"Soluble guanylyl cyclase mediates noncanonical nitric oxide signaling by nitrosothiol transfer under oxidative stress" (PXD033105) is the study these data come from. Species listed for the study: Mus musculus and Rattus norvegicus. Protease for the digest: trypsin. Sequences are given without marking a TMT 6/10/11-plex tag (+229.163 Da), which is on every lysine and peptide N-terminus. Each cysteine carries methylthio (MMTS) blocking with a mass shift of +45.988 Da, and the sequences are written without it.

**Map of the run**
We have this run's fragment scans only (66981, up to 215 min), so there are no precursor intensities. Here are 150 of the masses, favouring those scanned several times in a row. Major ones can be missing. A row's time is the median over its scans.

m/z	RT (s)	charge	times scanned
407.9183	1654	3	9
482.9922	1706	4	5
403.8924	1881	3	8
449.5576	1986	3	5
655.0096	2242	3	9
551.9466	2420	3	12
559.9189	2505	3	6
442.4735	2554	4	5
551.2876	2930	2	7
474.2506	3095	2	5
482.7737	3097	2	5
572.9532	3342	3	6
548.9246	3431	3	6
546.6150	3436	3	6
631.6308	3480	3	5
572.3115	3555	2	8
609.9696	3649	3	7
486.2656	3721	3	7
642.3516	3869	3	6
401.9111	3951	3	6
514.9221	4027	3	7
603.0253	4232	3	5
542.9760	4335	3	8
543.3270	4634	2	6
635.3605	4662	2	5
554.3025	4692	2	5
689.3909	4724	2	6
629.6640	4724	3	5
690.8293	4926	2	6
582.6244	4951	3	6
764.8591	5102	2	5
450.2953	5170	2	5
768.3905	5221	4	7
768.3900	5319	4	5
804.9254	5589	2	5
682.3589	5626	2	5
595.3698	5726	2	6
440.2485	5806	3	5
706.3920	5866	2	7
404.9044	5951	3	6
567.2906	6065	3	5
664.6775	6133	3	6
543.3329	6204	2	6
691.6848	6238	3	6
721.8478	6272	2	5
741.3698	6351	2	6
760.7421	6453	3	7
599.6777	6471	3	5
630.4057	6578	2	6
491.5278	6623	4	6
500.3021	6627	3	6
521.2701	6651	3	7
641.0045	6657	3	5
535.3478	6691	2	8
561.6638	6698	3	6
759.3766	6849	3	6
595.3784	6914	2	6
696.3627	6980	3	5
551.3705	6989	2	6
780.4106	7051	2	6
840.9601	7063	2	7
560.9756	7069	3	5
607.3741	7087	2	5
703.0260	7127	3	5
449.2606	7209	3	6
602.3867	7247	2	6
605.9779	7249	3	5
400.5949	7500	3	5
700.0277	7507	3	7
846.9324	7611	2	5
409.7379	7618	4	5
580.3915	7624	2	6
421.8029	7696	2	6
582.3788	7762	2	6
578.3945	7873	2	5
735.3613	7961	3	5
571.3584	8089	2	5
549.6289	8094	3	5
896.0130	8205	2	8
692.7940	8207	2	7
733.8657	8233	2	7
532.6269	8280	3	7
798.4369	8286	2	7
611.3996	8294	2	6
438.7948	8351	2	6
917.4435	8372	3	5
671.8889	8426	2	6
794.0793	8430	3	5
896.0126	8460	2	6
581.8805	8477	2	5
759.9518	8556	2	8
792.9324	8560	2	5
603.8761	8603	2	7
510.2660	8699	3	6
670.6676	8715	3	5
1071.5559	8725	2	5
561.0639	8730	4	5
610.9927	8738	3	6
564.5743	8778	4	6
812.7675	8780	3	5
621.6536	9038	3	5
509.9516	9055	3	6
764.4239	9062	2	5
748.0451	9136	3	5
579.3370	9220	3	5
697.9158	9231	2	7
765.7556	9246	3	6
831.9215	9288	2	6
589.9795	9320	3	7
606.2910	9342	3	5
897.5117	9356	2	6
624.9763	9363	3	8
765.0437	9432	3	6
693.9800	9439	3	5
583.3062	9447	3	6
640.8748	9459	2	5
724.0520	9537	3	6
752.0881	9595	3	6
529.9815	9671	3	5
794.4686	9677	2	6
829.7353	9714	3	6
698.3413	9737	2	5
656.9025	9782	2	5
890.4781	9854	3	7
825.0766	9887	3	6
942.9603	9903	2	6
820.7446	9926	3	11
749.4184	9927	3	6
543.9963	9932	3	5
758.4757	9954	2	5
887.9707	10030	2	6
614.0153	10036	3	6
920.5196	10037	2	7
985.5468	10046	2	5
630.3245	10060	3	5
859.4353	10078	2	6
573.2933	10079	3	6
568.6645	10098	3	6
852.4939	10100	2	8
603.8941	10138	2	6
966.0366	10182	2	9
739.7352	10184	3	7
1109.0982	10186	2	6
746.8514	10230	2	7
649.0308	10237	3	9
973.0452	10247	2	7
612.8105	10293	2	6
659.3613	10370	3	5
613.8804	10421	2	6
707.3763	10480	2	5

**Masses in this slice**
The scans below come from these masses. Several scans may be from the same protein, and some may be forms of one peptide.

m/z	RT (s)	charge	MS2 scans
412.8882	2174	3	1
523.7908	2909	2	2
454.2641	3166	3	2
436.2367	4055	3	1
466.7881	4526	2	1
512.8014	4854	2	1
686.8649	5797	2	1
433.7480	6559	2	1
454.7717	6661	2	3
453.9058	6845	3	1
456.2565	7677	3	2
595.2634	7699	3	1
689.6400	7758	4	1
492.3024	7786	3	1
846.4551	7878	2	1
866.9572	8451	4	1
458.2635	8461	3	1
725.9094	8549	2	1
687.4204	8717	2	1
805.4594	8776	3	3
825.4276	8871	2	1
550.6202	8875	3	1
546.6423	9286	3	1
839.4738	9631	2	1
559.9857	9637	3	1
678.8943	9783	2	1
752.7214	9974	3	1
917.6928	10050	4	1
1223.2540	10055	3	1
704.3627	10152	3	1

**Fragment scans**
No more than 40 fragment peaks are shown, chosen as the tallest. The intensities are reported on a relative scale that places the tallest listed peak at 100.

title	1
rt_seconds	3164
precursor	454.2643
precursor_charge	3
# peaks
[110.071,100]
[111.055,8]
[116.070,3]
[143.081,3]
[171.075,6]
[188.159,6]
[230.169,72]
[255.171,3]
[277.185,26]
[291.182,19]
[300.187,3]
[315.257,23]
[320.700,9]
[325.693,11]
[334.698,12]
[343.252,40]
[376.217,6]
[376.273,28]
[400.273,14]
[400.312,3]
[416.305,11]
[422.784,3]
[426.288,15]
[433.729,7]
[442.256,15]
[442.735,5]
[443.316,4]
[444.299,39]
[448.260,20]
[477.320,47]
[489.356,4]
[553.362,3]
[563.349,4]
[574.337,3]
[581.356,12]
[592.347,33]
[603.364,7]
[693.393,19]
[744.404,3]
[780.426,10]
Peak labels:
ion	m/z
y1	376.273
y2	477.320
y3	592.347
y4	693.393
y5	780.426
b1	343.252
b2	444.299
b3	581.356
b3^2	291.182
b4^2	334.698
b6^2	442.735
y3-H2O	574.337
b2-H2O	426.288
b3-H2O	563.349
b4-H2O^2	325.693
b5-H2O^2	376.217
b6-H2O^2	433.729
a1	315.257
a2	416.305
a3	553.362
parent-H2O^3	448.260
imm H	110.071
tag ion	230.169
Leading candidate: LTHSTDTK
Conf.: 99%
From: E3 ubiquitin-protein ligase RNF114 (Rnf114, Q6J2U6, Rattus norvegicus)

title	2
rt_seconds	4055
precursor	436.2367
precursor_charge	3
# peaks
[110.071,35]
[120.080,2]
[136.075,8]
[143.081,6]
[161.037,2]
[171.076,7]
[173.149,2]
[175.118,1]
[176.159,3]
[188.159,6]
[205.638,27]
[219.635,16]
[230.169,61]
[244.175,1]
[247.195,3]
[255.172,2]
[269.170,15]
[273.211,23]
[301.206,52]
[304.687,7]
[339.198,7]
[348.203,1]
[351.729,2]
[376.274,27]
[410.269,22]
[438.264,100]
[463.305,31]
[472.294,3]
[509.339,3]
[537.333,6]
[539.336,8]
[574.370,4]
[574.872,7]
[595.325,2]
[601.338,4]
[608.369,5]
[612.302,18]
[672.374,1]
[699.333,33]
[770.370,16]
Peak labels:
ion	m/z
y1	376.274
y2	463.305
y3	612.302
y4	699.333
y5	770.370
b1	301.206
b2	438.264
b2^2	219.635
b3	537.333
b3^2	269.170
b4	608.369
b4^2	304.687
b5^2	348.203
b5-H2O^2	339.198
a1	273.211
a2	410.269
a3	509.339
imm H	110.071
tag ion	230.169
Leading candidate: AHVASCSK
Conf.: 99%
From: E3 ubiquitin-protein ligase RNF114 (Rnf114, Q6J2U6, Rattus norvegicus)

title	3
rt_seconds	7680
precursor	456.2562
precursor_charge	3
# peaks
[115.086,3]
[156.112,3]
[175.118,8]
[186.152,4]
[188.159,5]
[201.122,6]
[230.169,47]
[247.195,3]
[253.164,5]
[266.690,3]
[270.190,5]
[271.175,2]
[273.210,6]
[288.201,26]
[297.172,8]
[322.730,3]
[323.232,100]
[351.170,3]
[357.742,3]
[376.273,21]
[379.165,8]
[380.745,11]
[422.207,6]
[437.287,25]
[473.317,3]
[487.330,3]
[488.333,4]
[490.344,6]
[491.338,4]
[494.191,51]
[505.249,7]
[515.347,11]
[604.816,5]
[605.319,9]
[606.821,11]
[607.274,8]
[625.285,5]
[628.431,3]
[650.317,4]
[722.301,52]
Peak labels:
ion	m/z
y1	376.273
y2^2	266.690
y3^2	323.232
y4^2	380.745
y5^2	437.287
b1	379.165
b2	494.191
b3	607.274
b4	722.301
y2-NH3	515.347
y3-NH3	628.431
a1	351.170
internal-IR	270.190
tag ion	230.169
Leading candidate: CDIDIRK
Conf.: 99%
From: Actin, alpha skeletal muscle (Acta1, P68136, Rattus norvegicus) (or a close relative)

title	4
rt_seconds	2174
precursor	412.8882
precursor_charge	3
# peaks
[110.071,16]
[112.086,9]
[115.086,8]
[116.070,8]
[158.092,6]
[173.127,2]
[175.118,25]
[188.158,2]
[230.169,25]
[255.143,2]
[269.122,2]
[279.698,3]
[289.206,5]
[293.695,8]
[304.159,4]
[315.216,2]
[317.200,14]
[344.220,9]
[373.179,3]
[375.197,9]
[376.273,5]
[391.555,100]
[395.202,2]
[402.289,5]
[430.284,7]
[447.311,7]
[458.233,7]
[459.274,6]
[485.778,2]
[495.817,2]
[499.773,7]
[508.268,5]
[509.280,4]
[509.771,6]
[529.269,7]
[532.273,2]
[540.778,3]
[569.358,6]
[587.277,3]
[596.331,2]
Peak labels:
ion	m/z
y1	175.118
y2	304.159
y3	375.197
b1	317.200
b2	430.284
b3^2	293.695
y1-NH3	158.092
y4-CH4SO	458.233
y5-CH4SO	587.277
b3-NH3	569.358
a1	289.206
a2	402.289
parent-CH4SO^3	391.555
imm R-NH3	112.086
tag ion	230.169
Leading candidate: SLREM[+15.9949]AER
Conf.: 99%
From: Nuclear pore complex protein Nup88 (Nup88, O08658, Rattus norvegicus)

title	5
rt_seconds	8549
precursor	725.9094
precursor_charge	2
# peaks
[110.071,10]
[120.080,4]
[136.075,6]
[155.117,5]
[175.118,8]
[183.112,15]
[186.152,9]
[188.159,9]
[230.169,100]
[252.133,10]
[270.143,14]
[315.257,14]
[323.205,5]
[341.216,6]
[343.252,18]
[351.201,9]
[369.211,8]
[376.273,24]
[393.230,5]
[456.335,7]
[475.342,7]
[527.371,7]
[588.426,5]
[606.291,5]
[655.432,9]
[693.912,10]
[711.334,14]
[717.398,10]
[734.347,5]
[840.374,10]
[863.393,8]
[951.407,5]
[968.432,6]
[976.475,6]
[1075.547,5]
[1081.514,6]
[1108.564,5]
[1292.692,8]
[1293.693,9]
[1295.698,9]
Peak labels:
ion	m/z
y1	376.273
y2	475.342
y3	588.426
y7	1108.564
b1	343.252
b3	606.291
b4	734.347
b5	863.393
b6	976.475
b7	1075.547
a1	315.257
parent-NH3^2	717.398
tag ion	230.169
Leading candidate: ICNQEIVK
Conf.: 99%
From: Vesicle transport protein SEC20 (Bnip1, Q8VHI8, Rattus norvegicus)

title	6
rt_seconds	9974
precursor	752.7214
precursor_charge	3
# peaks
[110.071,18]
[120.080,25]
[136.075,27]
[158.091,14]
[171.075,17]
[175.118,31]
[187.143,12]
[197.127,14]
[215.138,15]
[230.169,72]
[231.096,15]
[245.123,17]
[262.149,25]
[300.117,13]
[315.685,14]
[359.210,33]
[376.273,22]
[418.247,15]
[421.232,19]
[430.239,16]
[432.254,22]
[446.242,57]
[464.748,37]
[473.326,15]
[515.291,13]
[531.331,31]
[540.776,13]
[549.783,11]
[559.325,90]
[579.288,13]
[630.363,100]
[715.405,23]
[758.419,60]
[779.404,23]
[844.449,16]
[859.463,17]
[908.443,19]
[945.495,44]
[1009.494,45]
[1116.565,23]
Peak labels:
ion	m/z
y1	175.118
y2	262.149
y4	432.254
y5	579.288
y7	779.404
y8	908.443
y9	1009.494
b1	359.210
b2	446.242
b3	559.325
b4	630.363
b5	758.419
b6	859.463
y1-NH3	158.091
y2-NH3	245.123
y5-CH4SO	515.291
y7-CH4SO	715.405
y8-CH4SO	844.449
y9-CH4SO	945.495
b9-H2O	1116.565
a2	418.247
a3	531.331
internal-TI-CO	187.143
internal-TI-H2O	197.127
internal-TI	215.138
internal-TE	231.096
tag ion	230.169
Leading candidate: ESLAQTSSTITESLM[+15.9949]GISR
Conf.: 99%
From: Vesicle transport protein SEC20 (Bnip1, Q8VHI8, Rattus norvegicus)

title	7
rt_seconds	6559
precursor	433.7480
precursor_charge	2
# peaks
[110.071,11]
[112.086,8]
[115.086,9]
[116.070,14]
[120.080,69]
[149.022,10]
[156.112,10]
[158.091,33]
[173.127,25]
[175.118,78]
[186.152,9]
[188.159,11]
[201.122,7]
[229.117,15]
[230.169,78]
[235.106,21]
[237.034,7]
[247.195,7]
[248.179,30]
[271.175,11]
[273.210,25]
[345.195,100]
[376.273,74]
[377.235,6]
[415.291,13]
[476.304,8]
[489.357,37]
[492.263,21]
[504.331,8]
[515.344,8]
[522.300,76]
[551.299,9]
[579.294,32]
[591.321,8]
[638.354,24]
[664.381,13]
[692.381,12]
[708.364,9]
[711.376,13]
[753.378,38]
Peak labels: none
Leading candidate: no reliable match

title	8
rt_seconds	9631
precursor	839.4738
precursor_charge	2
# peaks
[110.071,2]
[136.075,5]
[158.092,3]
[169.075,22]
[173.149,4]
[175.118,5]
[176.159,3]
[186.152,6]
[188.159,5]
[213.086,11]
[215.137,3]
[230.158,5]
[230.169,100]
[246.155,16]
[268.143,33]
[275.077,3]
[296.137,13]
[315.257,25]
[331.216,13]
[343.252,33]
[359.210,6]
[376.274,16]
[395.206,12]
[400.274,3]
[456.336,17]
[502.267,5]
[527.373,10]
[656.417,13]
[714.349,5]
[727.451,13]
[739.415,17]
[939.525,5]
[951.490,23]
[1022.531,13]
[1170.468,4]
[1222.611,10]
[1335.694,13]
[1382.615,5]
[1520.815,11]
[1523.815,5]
Peak labels:
ion	m/z
y1	376.274
y4	739.415
y6	951.490
y7	1022.531
y9	1222.611
y10	1335.694
b1	343.252
b2	456.336
b3	527.373
b4	656.417
b5	727.451
b7	939.525
a1	315.257
internal-PD	213.086
tag ion	230.169
Leading candidate: ILAEAPDSFEK
Conf.: 99%
From: Nuclear pore complex protein Nup88 (Nup88, O08658, Rattus norvegicus)

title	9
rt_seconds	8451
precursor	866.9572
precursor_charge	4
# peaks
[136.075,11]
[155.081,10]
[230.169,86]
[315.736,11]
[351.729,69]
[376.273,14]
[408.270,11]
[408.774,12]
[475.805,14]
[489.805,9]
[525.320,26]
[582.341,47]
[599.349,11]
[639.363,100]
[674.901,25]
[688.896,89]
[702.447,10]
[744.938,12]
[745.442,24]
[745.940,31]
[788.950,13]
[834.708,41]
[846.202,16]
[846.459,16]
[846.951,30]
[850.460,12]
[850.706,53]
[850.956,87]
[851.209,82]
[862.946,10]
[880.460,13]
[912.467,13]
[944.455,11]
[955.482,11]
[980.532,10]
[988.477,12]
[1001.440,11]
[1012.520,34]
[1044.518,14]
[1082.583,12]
Peak labels:
ion	m/z
y1	376.273
b2	702.447
b2^2	351.729
b3^2	408.270
b4^2	489.805
b5^2	525.320
b6^2	582.341
b7^2	639.363
b8^2	688.896
b12^2	862.946
b14-NH3^2	955.482
imm Y	136.075
tag ion	230.169
b3^2 M+1	408.774
Leading candidate: KDLYANNVM[+15.9949]SGGTTMYPGIADRMQK
Conf.: 35%
Lower-ranked matches: KDLYANNVMSGGTTMYPGIADRM[+15.9949]QK 35%; KDLYANNVMSGGTTM[+15.9949]YPGIADRMQK 15%
The peaks do not settle the modification site.
From: Actin, alpha skeletal muscle (Acta1, P68136, Rattus norvegicus)

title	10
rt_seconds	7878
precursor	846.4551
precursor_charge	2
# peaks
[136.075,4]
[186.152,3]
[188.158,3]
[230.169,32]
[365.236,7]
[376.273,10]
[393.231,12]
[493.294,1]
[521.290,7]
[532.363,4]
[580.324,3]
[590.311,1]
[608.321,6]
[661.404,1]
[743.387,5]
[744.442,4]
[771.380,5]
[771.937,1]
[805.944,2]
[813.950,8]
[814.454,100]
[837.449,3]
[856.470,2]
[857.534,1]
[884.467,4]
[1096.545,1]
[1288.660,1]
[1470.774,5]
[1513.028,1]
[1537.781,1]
Peak labels:
ion	m/z
y1	376.273
y3	532.363
y4	661.404
b1	393.231
b2	521.290
b3	608.321
b4	771.380
b5	884.467
y5-CH4SO	744.442
b3-H2O	590.311
b7-CH4SO	1096.545
a1	365.236
a2	493.294
a3	580.324
a4	743.387
a5	856.470
parent-CH4SO^2	814.454
parent-H2O^2	837.449
imm Y	136.075
tag ion	230.169
Leading candidate: YQSYIM[+15.9949]EGVK
Conf.: 99%
From: E3 ubiquitin-protein ligase RNF114 (Rnf114, Q6J2U6, Rattus norvegicus)

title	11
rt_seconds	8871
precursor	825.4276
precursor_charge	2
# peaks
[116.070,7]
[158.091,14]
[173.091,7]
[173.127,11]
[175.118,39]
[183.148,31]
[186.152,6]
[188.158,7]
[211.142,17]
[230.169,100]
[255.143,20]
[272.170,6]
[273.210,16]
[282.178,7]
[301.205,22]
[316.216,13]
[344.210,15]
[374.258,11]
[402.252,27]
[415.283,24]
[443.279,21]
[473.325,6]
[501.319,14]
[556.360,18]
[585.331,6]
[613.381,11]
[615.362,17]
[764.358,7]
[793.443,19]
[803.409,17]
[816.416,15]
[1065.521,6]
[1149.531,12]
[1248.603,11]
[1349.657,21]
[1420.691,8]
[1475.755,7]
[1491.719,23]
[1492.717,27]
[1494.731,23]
Peak labels:
ion	m/z
y1	175.118
y5	585.331
y10	1149.531
y11	1248.603
y12	1349.657
b1	301.205
b2	402.252
b3	501.319
b4	615.362
b5	764.358
b8	1065.521
y1-NH3	158.091
a1	273.210
a2	374.258
a3	473.325
parent-H2O^2	816.416
internal-PIA	282.178
tag ion	230.169
Leading candidate: ATVNCSTIPIAER
Conf.: 99%
From: Nuclear pore complex protein Nup88 (Nup88, O08658, Rattus norvegicus)

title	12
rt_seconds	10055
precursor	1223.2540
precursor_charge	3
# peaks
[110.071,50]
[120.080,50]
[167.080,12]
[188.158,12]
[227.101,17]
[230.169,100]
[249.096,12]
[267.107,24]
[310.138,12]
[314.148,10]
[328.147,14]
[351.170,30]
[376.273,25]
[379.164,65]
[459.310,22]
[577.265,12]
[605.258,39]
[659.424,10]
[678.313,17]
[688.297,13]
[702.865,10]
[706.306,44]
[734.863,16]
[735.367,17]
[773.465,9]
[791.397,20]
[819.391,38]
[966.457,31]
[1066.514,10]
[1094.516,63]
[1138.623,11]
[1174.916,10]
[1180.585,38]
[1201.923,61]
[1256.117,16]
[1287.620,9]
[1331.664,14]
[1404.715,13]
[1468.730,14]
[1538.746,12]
Peak labels:
ion	m/z
y1	376.273
y9	1331.664
y10	1468.730
y10^2	734.863
y11^2	791.397
y21^2	1287.620
b1	379.164
b3	605.258
b4	706.306
b5	819.391
b6	966.457
b7	1094.516
b11	1538.746
y2-CH4SO	459.310
y4-CH4SO	659.424
y5-CH4SO	773.465
y8-CH4SO	1138.623
y10-CH4SO	1404.715
y10-CH4SO^2	702.865
b4-H2O	688.297
a1	351.170
a3	577.265
a4	678.313
a7	1066.514
parent-CH4SO^3	1201.923
internal-PE	227.101
internal-HE-H2O	249.096
internal-HE	267.107
internal-PET-H2O	310.138
internal-PET	328.147
imm H	110.071
imm F	120.080
tag ion	230.169
y10^2 M+1	735.367
Leading candidate: CPETLFQPSFIGM[+15.9949]ESAGIHETTYNSIM[+15.9949]K
Conf.: 90%
From: Actin, alpha skeletal muscle (Acta1, P68136, Rattus norvegicus) (or a close relative)

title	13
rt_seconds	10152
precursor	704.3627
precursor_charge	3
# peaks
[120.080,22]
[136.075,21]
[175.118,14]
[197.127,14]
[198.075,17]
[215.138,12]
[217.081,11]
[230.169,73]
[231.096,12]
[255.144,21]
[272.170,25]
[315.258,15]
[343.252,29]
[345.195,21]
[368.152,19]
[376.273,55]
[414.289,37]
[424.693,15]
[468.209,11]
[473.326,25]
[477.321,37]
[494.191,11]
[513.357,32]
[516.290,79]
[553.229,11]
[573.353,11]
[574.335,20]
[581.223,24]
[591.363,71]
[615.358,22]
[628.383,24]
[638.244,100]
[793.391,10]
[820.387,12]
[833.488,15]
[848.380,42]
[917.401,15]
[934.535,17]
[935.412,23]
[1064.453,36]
Peak labels:
ion	m/z
y1	376.273
y2	477.321
y3	591.363
y5	833.488
y6	934.535
b1	345.195
b2	494.191
b3	581.223
b4	638.244
b6	848.380
b7	935.412
b8	1064.453
y3-H2O	573.353
y3-NH3	574.335
b7-H2O	917.401
a3	553.229
a6	820.387
internal-LT-H2O	197.127
internal-LT	215.138
internal-SE	217.081
internal-TE	231.096
tag ion	230.169
Leading candidate: DCSGPLSELTELNTK
Conf.: 99%
From: Vesicle transport protein SEC20 (Bnip1, Q8VHI8, Rattus norvegicus)

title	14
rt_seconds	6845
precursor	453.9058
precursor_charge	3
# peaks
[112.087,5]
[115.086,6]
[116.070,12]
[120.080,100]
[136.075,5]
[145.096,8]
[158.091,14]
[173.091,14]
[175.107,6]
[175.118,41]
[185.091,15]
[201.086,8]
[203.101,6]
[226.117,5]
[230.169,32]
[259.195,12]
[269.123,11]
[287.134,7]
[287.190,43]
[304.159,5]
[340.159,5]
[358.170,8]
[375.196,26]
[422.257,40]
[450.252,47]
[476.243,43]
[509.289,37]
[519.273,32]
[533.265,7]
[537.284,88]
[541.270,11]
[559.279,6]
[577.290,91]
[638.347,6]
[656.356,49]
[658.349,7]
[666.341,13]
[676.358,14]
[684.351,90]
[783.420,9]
Peak labels:
ion	m/z
y1	175.118
y2	304.159
y3	375.196
y4	476.243
y5	577.290
y6	676.358
b1	287.190
b2	450.252
b3	537.284
b4	684.351
b5	783.420
y1-NH3	158.091
y2-NH3	287.134
y3-NH3	358.170
y5-H2O	559.279
y6-H2O	658.349
b3-H2O	519.273
b4-H2O	666.341
a1	259.195
a2	422.257
a3	509.289
a4	656.356
internal-TA-CO	145.096
internal-TA	173.091
internal-TT-CO	175.107
internal-TT-H2O	185.091
internal-AE	201.086
internal-TT	203.101
imm R-NH3	112.087
imm F	120.080
imm Y	136.075
tag ion	230.169
Leading candidate: GYSFVTTAER
Conf.: 99%
From: Actin, alpha skeletal muscle (Acta1, P68136, Rattus norvegicus) (or a close relative)

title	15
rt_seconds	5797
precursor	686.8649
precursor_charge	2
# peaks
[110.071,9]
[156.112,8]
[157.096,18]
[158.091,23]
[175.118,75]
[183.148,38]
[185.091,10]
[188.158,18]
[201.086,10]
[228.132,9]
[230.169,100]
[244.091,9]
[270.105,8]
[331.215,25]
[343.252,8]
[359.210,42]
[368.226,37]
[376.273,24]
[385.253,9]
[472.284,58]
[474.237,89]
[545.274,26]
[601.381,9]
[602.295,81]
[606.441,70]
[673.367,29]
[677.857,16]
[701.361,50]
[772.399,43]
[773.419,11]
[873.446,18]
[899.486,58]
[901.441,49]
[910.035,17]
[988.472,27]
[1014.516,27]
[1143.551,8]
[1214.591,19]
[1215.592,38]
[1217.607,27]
Peak labels:
ion	m/z
y1	175.118
y3	385.253
y4	472.284
y9	899.486
y10	1014.516
b1	359.210
b2	474.237
b3	545.274
b4	602.295
b5	701.361
b6	772.399
b7	901.441
b8	988.472
y1-NH3	158.091
y3-NH3	368.226
a1	331.215
a5	673.367
a7	873.446
parent-H2O^2	677.857
internal-GV	157.096
internal-SP	185.091
internal-AE	201.086
internal-AGV	228.132
internal-DAG	244.091
tag ion	230.169
Leading candidate: EDAGVAESPLR
Conf.: 99%
From: Nuclear pore complex protein Nup88 (Nup88, O08658, Rattus norvegicus)

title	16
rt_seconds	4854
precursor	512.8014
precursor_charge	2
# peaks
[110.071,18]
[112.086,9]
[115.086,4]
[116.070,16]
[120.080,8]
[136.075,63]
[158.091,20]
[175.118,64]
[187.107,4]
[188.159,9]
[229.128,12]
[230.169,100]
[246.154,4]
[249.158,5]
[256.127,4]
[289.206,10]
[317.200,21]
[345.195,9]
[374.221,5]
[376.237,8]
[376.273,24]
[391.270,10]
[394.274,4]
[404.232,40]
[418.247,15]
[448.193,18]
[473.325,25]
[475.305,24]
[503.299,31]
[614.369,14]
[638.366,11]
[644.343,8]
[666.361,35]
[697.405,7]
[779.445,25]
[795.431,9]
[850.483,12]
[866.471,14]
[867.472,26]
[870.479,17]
Peak labels:
ion	m/z
y1	175.118
y2	246.154
b1	317.200
b2	404.232
b3	503.299
b4	666.361
b5	779.445
b6	850.483
y1-NH3	158.091
y2-NH3	229.128
a1	289.206
a2	376.237
a3	475.305
a4	638.366
internal-SV	187.107
imm R-NH3	112.086
imm Y	136.075
tag ion	230.169
Leading candidate: SSVYLAR
Conf.: 99%
From: Protein-tyrosine sulfotransferase 2 (Tpst2, Q5RJS8, Rattus norvegicus)

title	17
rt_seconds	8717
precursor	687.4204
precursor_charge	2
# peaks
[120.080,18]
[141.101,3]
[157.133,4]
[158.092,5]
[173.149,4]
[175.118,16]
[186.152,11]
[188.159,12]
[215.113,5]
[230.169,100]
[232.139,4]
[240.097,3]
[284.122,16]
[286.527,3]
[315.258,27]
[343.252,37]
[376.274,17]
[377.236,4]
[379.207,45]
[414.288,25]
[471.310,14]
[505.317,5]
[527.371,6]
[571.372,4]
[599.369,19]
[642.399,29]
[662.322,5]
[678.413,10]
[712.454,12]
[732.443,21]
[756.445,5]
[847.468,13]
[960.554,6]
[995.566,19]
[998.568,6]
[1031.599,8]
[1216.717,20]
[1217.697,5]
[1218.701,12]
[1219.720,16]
Peak labels:
ion	m/z
y1	376.274
y2	505.317
y4	732.443
y5	847.468
y6	960.554
y7	1031.599
b1	343.252
b2	414.288
b3	527.371
b4	642.399
b5	756.445
b7	998.568
a1	315.258
parent-H2O^2	678.413
tag ion	230.169
Leading candidate: LAIDNLEK
Conf.: 99%
From: Vesicle transport protein SEC20 (Bnip1, Q8VHI8, Rattus norvegicus)

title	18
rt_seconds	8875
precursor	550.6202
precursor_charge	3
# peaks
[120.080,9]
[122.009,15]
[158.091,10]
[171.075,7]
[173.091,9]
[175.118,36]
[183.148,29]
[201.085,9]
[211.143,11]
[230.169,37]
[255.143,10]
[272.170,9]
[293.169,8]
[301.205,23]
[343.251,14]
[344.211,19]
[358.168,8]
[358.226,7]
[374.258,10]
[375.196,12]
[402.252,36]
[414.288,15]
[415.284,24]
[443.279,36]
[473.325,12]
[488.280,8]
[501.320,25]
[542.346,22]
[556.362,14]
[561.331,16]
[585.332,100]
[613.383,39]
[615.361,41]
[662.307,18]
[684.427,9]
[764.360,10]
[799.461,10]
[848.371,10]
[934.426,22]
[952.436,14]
Same neutral mass as scan 11, in a different charge state and at about the same time. Shared peaks include scan 11's b1, b2, b3, b4, b5, y1 and y5.
Peak labels:
ion	m/z
y1	175.118
y3	375.196
y4	488.280
y5	585.332
y5^2	293.169
y7	799.461
b1	301.205
b2	402.252
b3	501.320
b4	615.361
b5	764.360
b7	952.436
y1-NH3	158.091
y3-NH3	358.168
b7-H2O	934.426
a2	374.258
a3	473.325
internal-AE-CO	173.091
internal-IP-CO	183.148
internal-AE	201.085
internal-IP	211.143
tag ion	230.169
Leading candidate: ATVNCSTIPIAER
Conf.: 99%
From: Nuclear pore complex protein Nup88 (Nup88, O08658, Rattus norvegicus)

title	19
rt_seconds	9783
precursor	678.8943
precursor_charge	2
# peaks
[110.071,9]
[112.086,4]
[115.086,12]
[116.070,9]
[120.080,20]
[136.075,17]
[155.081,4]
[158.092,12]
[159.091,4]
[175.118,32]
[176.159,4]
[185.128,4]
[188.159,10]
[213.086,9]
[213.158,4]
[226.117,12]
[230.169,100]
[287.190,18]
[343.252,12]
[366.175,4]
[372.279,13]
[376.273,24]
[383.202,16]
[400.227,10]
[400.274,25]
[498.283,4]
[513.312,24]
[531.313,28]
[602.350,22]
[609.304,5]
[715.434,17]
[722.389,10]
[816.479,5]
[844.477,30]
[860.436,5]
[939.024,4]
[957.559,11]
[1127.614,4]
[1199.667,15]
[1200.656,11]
Peak labels:
ion	m/z
y1	175.118
y3	400.227
y4	513.312
b1	287.190
b2	400.274
b3	531.313
b4	602.350
b5	715.434
b6	844.477
b7	957.559
y1-NH3	158.092
y3-NH3	383.202
a2	372.279
a6	816.479
internal-AL	185.128
internal-PQ	226.117
imm R-NH3	112.086
tag ion	230.169
Leading candidate: GLMALELPQR
Conf.: 99%
From: Nuclear pore complex protein Nup88 (Nup88, O08658, Rattus norvegicus)

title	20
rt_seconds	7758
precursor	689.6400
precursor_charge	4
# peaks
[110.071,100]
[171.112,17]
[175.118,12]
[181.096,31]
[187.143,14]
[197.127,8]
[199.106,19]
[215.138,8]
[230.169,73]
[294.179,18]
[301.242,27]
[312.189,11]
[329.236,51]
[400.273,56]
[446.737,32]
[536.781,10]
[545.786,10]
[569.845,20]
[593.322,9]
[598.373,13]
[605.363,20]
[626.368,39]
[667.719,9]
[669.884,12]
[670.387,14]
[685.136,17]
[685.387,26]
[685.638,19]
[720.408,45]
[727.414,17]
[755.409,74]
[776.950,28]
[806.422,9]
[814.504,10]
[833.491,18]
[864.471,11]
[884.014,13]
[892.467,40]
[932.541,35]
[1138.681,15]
Peak labels:
ion	m/z
y1	175.118
y5	814.504
y8	1138.681
y8^2	569.845
y9^2	605.363
y10^2	669.884
y11^2	720.408
y12^2	776.950
y13^2	833.491
y14^2	884.014
y15^2	932.541
y16^3	667.719
b1	329.236
b2	400.273
b4	626.368
b5	755.409
b6	892.467
b6^2	446.737
b8^2	545.786
b8-H2O^2	536.781
b9-H2O^2	593.322
a1	301.242
a4	598.373
a5	727.414
a6	864.471
parent-H2O^4	685.136
parent-NH3^4	685.387
internal-PT-CO	171.112
internal-PT-H2O	181.096
internal-TL-CO	187.143
internal-TL-H2O	197.127
internal-PT	199.106
internal-TL	215.138
internal-PTL-H2O	294.179
internal-PTL	312.189
imm H	110.071
tag ion	230.169
y10^2 M+1	670.387
parent-NH3^4 M+1	685.638
Leading candidate: VAPEEHPTLLTEAPLNPKANR
Conf.: 99%
From: Actin, alpha skeletal muscle (Acta1, P68136, Rattus norvegicus) (or a close relative)

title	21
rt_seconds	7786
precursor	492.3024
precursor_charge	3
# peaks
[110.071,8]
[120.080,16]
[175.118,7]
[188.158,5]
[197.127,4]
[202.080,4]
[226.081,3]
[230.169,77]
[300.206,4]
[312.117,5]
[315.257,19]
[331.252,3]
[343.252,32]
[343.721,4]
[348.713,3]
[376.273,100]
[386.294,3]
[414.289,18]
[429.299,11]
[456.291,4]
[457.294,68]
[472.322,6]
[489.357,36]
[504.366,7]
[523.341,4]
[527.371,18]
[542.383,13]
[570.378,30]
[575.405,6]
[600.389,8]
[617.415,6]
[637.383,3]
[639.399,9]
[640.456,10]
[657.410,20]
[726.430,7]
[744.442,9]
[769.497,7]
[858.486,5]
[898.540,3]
Peak labels:
ion	m/z
y1	376.273
y2	489.357
y3	617.415
b1	343.252
b2	457.294
b3	570.378
b4	657.410
b5	744.442
b6	858.486
y3-NH3	600.389
b4-H2O	639.399
b5-H2O	726.430
a1	315.257
a2	429.299
a3	542.383
internal-SN	202.080
tag ion	230.169
Leading candidate: LNLSSNQLK
Conf.: 99%
From: Leucine-rich repeat-containing protein 40 (Lrrc40, Q9CRC8, Mus musculus)

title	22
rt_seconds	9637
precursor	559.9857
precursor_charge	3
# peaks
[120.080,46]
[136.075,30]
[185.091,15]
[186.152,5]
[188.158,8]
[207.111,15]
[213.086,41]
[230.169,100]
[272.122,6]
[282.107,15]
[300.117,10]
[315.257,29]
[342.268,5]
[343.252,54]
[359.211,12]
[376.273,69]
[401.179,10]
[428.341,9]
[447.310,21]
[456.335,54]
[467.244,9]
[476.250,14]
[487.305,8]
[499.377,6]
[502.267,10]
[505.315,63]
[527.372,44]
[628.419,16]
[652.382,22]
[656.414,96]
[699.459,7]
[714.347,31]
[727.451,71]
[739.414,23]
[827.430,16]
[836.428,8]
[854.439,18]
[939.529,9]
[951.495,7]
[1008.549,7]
The same neutral mass as scan 8, at another charge and at about the same time. Shared peaks include that scan's b2, b3, b4, b5, b7, y1, y4 and y6.
Peak labels:
ion	m/z
y1	376.273
y2	505.315
y3	652.382
y4	739.414
y5	854.439
y6	951.495
y6^2	476.250
b1	343.252
b2	456.335
b3	527.372
b4	656.414
b5	727.451
b7	939.529
y2-H2O	487.305
y5-H2O	836.428
y6-H2O^2	467.244
b8-H2O	1008.549
a1	315.257
a2	428.341
a3	499.377
a4	628.419
a5	699.459
internal-PD-CO	185.091
internal-PD	213.086
internal-AEA	272.122
internal-PDS-H2O	282.107
internal-PDS	300.117
imm F	120.080
tag ion	230.169
Leading candidate: ILAEAPDSFEK
Conf.: 99%
From: Nuclear pore complex protein Nup88 (Nup88, O08658, Rattus norvegicus)

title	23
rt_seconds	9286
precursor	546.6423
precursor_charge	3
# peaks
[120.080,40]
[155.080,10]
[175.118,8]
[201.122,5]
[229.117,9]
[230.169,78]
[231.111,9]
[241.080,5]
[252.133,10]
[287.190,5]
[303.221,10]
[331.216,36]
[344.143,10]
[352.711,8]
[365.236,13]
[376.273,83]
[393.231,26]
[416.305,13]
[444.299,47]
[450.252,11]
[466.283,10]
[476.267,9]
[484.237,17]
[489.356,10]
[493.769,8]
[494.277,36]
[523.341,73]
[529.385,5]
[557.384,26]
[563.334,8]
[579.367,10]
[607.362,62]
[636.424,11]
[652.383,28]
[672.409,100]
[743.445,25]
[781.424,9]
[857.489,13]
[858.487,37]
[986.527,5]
Peak labels:
ion	m/z
y1	376.273
y2	523.341
y3	652.383
y4	781.424
b1	331.216
b2	444.299
b3	557.384
b4	672.409
b5	743.445
b6	857.489
b7	986.527
a1	303.221
a2	416.305
a3	529.385
internal-LD-CO	201.122
internal-LD	229.117
imm F	120.080
tag ion	230.169
Leading candidate: TLLDANEEFK
Conf.: 99%
From: Vesicle transport protein SEC20 (Bnip1, Q8VHI8, Rattus norvegicus)

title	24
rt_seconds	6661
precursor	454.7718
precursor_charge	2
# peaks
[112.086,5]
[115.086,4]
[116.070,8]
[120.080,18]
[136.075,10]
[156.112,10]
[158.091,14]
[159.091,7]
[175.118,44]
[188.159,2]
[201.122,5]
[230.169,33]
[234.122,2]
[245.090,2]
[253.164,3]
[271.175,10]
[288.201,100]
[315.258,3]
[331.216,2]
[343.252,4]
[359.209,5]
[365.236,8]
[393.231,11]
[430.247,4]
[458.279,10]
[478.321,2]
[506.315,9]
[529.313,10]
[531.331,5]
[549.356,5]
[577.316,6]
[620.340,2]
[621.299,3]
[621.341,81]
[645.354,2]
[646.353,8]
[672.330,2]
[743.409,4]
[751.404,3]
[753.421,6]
Peak labels: none
Leading candidate: unknown

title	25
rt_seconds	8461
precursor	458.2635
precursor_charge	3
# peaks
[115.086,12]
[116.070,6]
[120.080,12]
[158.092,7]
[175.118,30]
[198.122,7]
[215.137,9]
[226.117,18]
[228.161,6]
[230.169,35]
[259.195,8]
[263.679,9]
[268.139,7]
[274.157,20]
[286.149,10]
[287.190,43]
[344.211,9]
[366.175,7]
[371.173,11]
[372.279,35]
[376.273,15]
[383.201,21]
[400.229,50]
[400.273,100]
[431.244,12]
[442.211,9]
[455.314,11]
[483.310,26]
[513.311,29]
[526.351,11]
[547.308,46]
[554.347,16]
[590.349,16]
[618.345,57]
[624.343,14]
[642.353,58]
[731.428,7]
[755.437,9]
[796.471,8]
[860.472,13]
Against scan 19, the neutral mass is about 15.99 Da heavier. Shared peaks include scan 19's b1, b2, y1, y3 and y4. Moved by the same mass: that scan's b3 to 547.308, b4 to 618.345, b5 to 731.428, b6 to 860.472.
Peak labels:
ion	m/z
y1	175.118
y3	400.229
y4	513.311
y5	642.353
y6	755.437
b1	287.190
b2	400.273
b3	547.308
b4	618.345
b5	731.428
b6	860.472
y1-NH3	158.092
y2-NH3	286.149
y3-NH3	383.201
y5-H2O	624.343
b3-CH4SO	483.310
b4-CH4SO	554.347
b6-CH4SO	796.471
a1	259.195
a2	372.279
a4	590.349
internal-PQ-CO	198.122
internal-PQ	226.117
tag ion	230.169
Leading candidate: GLM[+15.9949]ALELPQR
Conf.: 99%
From: Nuclear pore complex protein Nup88 (Nup88, O08658, Rattus norvegicus)

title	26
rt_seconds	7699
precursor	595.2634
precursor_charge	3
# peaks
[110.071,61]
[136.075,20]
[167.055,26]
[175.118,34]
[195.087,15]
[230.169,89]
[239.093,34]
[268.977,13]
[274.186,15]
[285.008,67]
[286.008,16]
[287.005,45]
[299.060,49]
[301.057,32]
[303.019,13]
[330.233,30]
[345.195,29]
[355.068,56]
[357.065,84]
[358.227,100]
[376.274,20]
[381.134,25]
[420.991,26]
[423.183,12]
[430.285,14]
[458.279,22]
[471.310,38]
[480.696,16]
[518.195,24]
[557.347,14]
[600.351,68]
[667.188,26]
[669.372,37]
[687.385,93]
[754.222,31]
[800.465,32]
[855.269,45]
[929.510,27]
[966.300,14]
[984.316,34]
Peak labels:
ion	m/z
y1	175.118
y3	381.134
y4	518.195
y5	667.188
y6	754.222
y7	855.269
y8	984.316
b1	358.227
b2	471.310
b3	600.351
b4	687.385
b5	800.465
b6	929.510
y8-H2O	966.300
b4-H2O	669.372
a1	330.233
internal-HG	195.087
imm H	110.071
tag ion	230.169
Leading candidate: QIESIETSCHGCR
Conf.: 99%
From: E3 ubiquitin-protein ligase RNF114 (Rnf114, Q6J2U6, Rattus norvegicus)

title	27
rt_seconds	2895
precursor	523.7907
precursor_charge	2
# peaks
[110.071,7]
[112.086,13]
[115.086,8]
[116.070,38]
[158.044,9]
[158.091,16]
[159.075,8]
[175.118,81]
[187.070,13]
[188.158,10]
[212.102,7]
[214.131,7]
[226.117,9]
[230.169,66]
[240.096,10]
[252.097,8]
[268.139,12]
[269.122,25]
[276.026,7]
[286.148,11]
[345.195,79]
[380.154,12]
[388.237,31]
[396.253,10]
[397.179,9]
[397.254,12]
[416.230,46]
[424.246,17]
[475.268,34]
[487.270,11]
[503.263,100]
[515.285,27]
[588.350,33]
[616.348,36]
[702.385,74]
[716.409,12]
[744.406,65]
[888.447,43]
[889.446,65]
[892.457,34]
Peak labels:
ion	m/z
y1	175.118
y6	702.385
b1	345.195
b2	416.230
b3	503.263
b4	616.348
b5	744.406
y1-NH3	158.091
y2-NH3	286.148
a2	388.237
a3	475.268
a4	588.350
a5	716.409
internal-AS	159.075
imm R-NH3	112.086
tag ion	230.169
Leading candidate: DASLQQR
Conf.: 98%
From: E3 ubiquitin-protein ligase RNF114 (Rnf114, Q6J2U6, Rattus norvegicus)

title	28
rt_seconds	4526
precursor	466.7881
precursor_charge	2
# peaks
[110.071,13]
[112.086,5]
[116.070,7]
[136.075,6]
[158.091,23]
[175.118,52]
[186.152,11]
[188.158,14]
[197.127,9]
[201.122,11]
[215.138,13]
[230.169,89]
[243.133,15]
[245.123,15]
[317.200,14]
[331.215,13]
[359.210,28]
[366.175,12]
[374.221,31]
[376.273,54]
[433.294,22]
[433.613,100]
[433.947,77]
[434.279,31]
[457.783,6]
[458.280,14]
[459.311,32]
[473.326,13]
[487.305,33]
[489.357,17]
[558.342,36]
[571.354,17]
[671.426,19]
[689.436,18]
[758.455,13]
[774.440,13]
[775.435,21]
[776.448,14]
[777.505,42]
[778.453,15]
Peak labels:
ion	m/z
y1	175.118
b1	317.200
b2	374.221
b3	487.305
b4	558.342
b5	671.426
b6	758.455
y1-NH3	158.091
y2-NH3	245.123
a3	459.311
parent-H2O^2	457.783
imm R-NH3	112.086
tag ion	230.169
Leading candidate: SGIALSR
Conf.: 98%
From: SUMO-conjugating enzyme UBC9 (Ube2i, P63281, Rattus norvegicus)

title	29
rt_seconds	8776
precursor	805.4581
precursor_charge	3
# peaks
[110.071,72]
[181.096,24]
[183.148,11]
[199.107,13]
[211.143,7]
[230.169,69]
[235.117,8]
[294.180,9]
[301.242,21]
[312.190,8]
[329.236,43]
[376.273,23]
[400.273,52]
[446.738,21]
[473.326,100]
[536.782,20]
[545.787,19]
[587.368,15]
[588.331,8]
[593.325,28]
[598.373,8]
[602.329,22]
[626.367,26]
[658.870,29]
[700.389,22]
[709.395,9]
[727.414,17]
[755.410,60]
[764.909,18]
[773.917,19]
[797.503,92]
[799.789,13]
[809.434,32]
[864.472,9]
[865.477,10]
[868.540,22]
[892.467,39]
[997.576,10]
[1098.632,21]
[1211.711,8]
Against scan 20, the neutral mass is about 341.18 Da lighter. Recurring here: that scan's b1, b2, b4, b5, b6, b6^2 and b8^2. Moved by the same mass: that scan's y5 to 473.326 (y2 here), y8 to 797.503 (y5 here).
Peak labels:
ion	m/z
y1	376.273
y2	473.326
y3	587.368
y5	797.503
y6	868.540
y7	997.576
y8	1098.632
y9	1211.711
b1	329.236
b2	400.273
b4	626.367
b5	755.410
b6	892.467
b6^2	446.738
b8^2	545.787
b9^2	602.329
b10^2	658.870
b11^2	709.395
b12^2	773.917
b13^2	809.434
b8-H2O^2	536.782
b9-H2O^2	593.325
b11-H2O^2	700.389
b12-H2O^2	764.909
a1	301.242
a4	598.373
a5	727.414
a6	864.472
parent-NH3^3	799.789
internal-PT-H2O	181.096
internal-PL-CO	183.148
internal-PT	199.107
internal-PL	211.143
internal-HP	235.117
internal-PTL-H2O	294.180
internal-PTL	312.190
imm H	110.071
tag ion	230.169
a6 M+1	865.477
Leading candidate: VAPEEHPTLLTEAPLNPK
Conf.: 99%
From: Actin, alpha skeletal muscle (Acta1, P68136, Rattus norvegicus) (or a close relative)

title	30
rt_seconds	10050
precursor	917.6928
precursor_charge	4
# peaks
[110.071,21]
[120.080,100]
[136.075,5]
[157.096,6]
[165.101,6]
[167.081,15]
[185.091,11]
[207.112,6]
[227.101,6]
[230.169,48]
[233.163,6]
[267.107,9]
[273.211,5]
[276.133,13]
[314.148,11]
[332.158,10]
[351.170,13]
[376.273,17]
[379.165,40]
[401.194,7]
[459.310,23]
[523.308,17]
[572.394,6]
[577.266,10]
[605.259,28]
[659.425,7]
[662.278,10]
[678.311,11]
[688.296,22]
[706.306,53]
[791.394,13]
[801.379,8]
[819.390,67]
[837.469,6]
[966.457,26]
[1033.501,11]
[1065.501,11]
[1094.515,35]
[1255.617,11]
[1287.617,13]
The same neutral mass as scan 12, in a different charge state and at about the same time. Recurring here: scan 12's b1, b3, b4, b5, b6, b7, y1 and y21^2.
Peak labels:
ion	m/z
y1	376.273
y2	523.308
y5	837.469
y17^2	1065.501
y21^2	1287.617
b1	379.165
b3	605.259
b4	706.306
b5	819.390
b6	966.457
b7	1094.515
y2-CH4SO	459.310
y3-CH4SO	572.394
y4-CH4SO	659.425
y17-CH4SO^2	1033.501
y21-CH4SO^2	1255.617
b4-H2O	688.296
b5-H2O	801.379
a1	351.170
a3	577.266
a4	678.311
a5	791.394
internal-PS-CO	157.096
internal-PS-H2O	167.081
internal-PS	185.091
internal-PE	227.101
internal-HE	267.107
internal-FQ	276.133
internal-PSF-H2O	314.148
internal-PSF	332.158
imm H	110.071
imm F	120.080
imm Y	136.075
tag ion	230.169
Leading candidate: CPETLFQPSFIGM[+15.9949]ESAGIHETTYNSIM[+15.9949]K
Conf.: 90%
From: Actin, alpha skeletal muscle (Acta1, P68136, Rattus norvegicus) (or a close relative)

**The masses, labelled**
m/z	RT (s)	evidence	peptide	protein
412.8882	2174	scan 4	SLREM[+15.9949]AER	Nup88
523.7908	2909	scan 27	DASLQQR	Rnf114
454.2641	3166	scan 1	LTHSTDTK	Rnf114
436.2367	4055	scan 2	AHVASCSK	Rnf114
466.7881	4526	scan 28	SGIALSR	Ube2i
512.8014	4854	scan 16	SSVYLAR	Tpst2
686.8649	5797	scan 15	EDAGVAESPLR	Nup88
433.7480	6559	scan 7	unlabelled	-
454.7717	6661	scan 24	unlabelled	-
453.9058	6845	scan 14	GYSFVTTAER	Acta1 (or a close relative)
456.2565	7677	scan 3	CDIDIRK	Acta1 (or a close relative)
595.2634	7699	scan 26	QIESIETSCHGCR	Rnf114
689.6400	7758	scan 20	VAPEEHPTLLTEAPLNPKANR	Acta1 (or a close relative)
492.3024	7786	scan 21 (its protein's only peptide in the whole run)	LNLSSNQLK	Lrrc40 (rests on one peptide)
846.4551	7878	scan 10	YQSYIM[+15.9949]EGVK	Rnf114
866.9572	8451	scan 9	KDLYANNVM[+15.9949]SGGTTMYPGIADRMQK (site uncertain)	Acta1
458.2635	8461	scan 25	GLM[+15.9949]ALELPQR	Nup88
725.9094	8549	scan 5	ICNQEIVK	Bnip1
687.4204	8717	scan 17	LAIDNLEK	Bnip1
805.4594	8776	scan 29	VAPEEHPTLLTEAPLNPK	Acta1 (or a close relative)
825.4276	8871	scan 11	ATVNCSTIPIAER	Nup88
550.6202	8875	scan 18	ATVNCSTIPIAER	Nup88
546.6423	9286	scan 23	TLLDANEEFK	Bnip1
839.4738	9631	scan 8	ILAEAPDSFEK	Nup88
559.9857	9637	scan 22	ILAEAPDSFEK	Nup88
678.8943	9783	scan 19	GLMALELPQR	Nup88
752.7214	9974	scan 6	ESLAQTSSTITESLM[+15.9949]GISR	Bnip1
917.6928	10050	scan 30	CPETLFQPSFIGM[+15.9949]ESAGIHETTYNSIM[+15.9949]K	Acta1 (or a close relative)
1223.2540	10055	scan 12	CPETLFQPSFIGM[+15.9949]ESAGIHETTYNSIM[+15.9949]K	Acta1 (or a close relative)
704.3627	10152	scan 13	DCSGPLSELTELNTK	Bnip1

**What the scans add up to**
- Scans 1, 2, 10, 26 and 27: 5 peptides of E3 ubiquitin-protein ligase RNF114 (Rnf114, Q6J2U6, Rattus norvegicus). These scans cover residues 84-96, 106-123, 128-134 and 163-170 of its 229 residues.
- Scans 3, 9, 12, 14, 20, 29 and 30: 6 peptides of Actin, alpha skeletal muscle (Acta1, P68136, Rattus norvegicus). These scans cover residues 98-118, 199-208 and 259-317 of its 377 residues. 5 of the peptides could also come from a close relative.
- Scans 4, 8, 11, 15, 18, 19, 22 and 25: 5 peptides of Nuclear pore complex protein Nup88 (Nup88, O08658, Rattus norvegicus). These scans cover residues 132-141, 153-165, 511-532 and 615-622 of its 742 residues.
- Scans 5, 6, 13, 17 and 23: 5 peptides of Vesicle transport protein SEC20 (Bnip1, Q8VHI8, Rattus norvegicus). These scans cover residues 11-18, 32-46, 104-111, 129-147 and 169-178 of its 228 residues.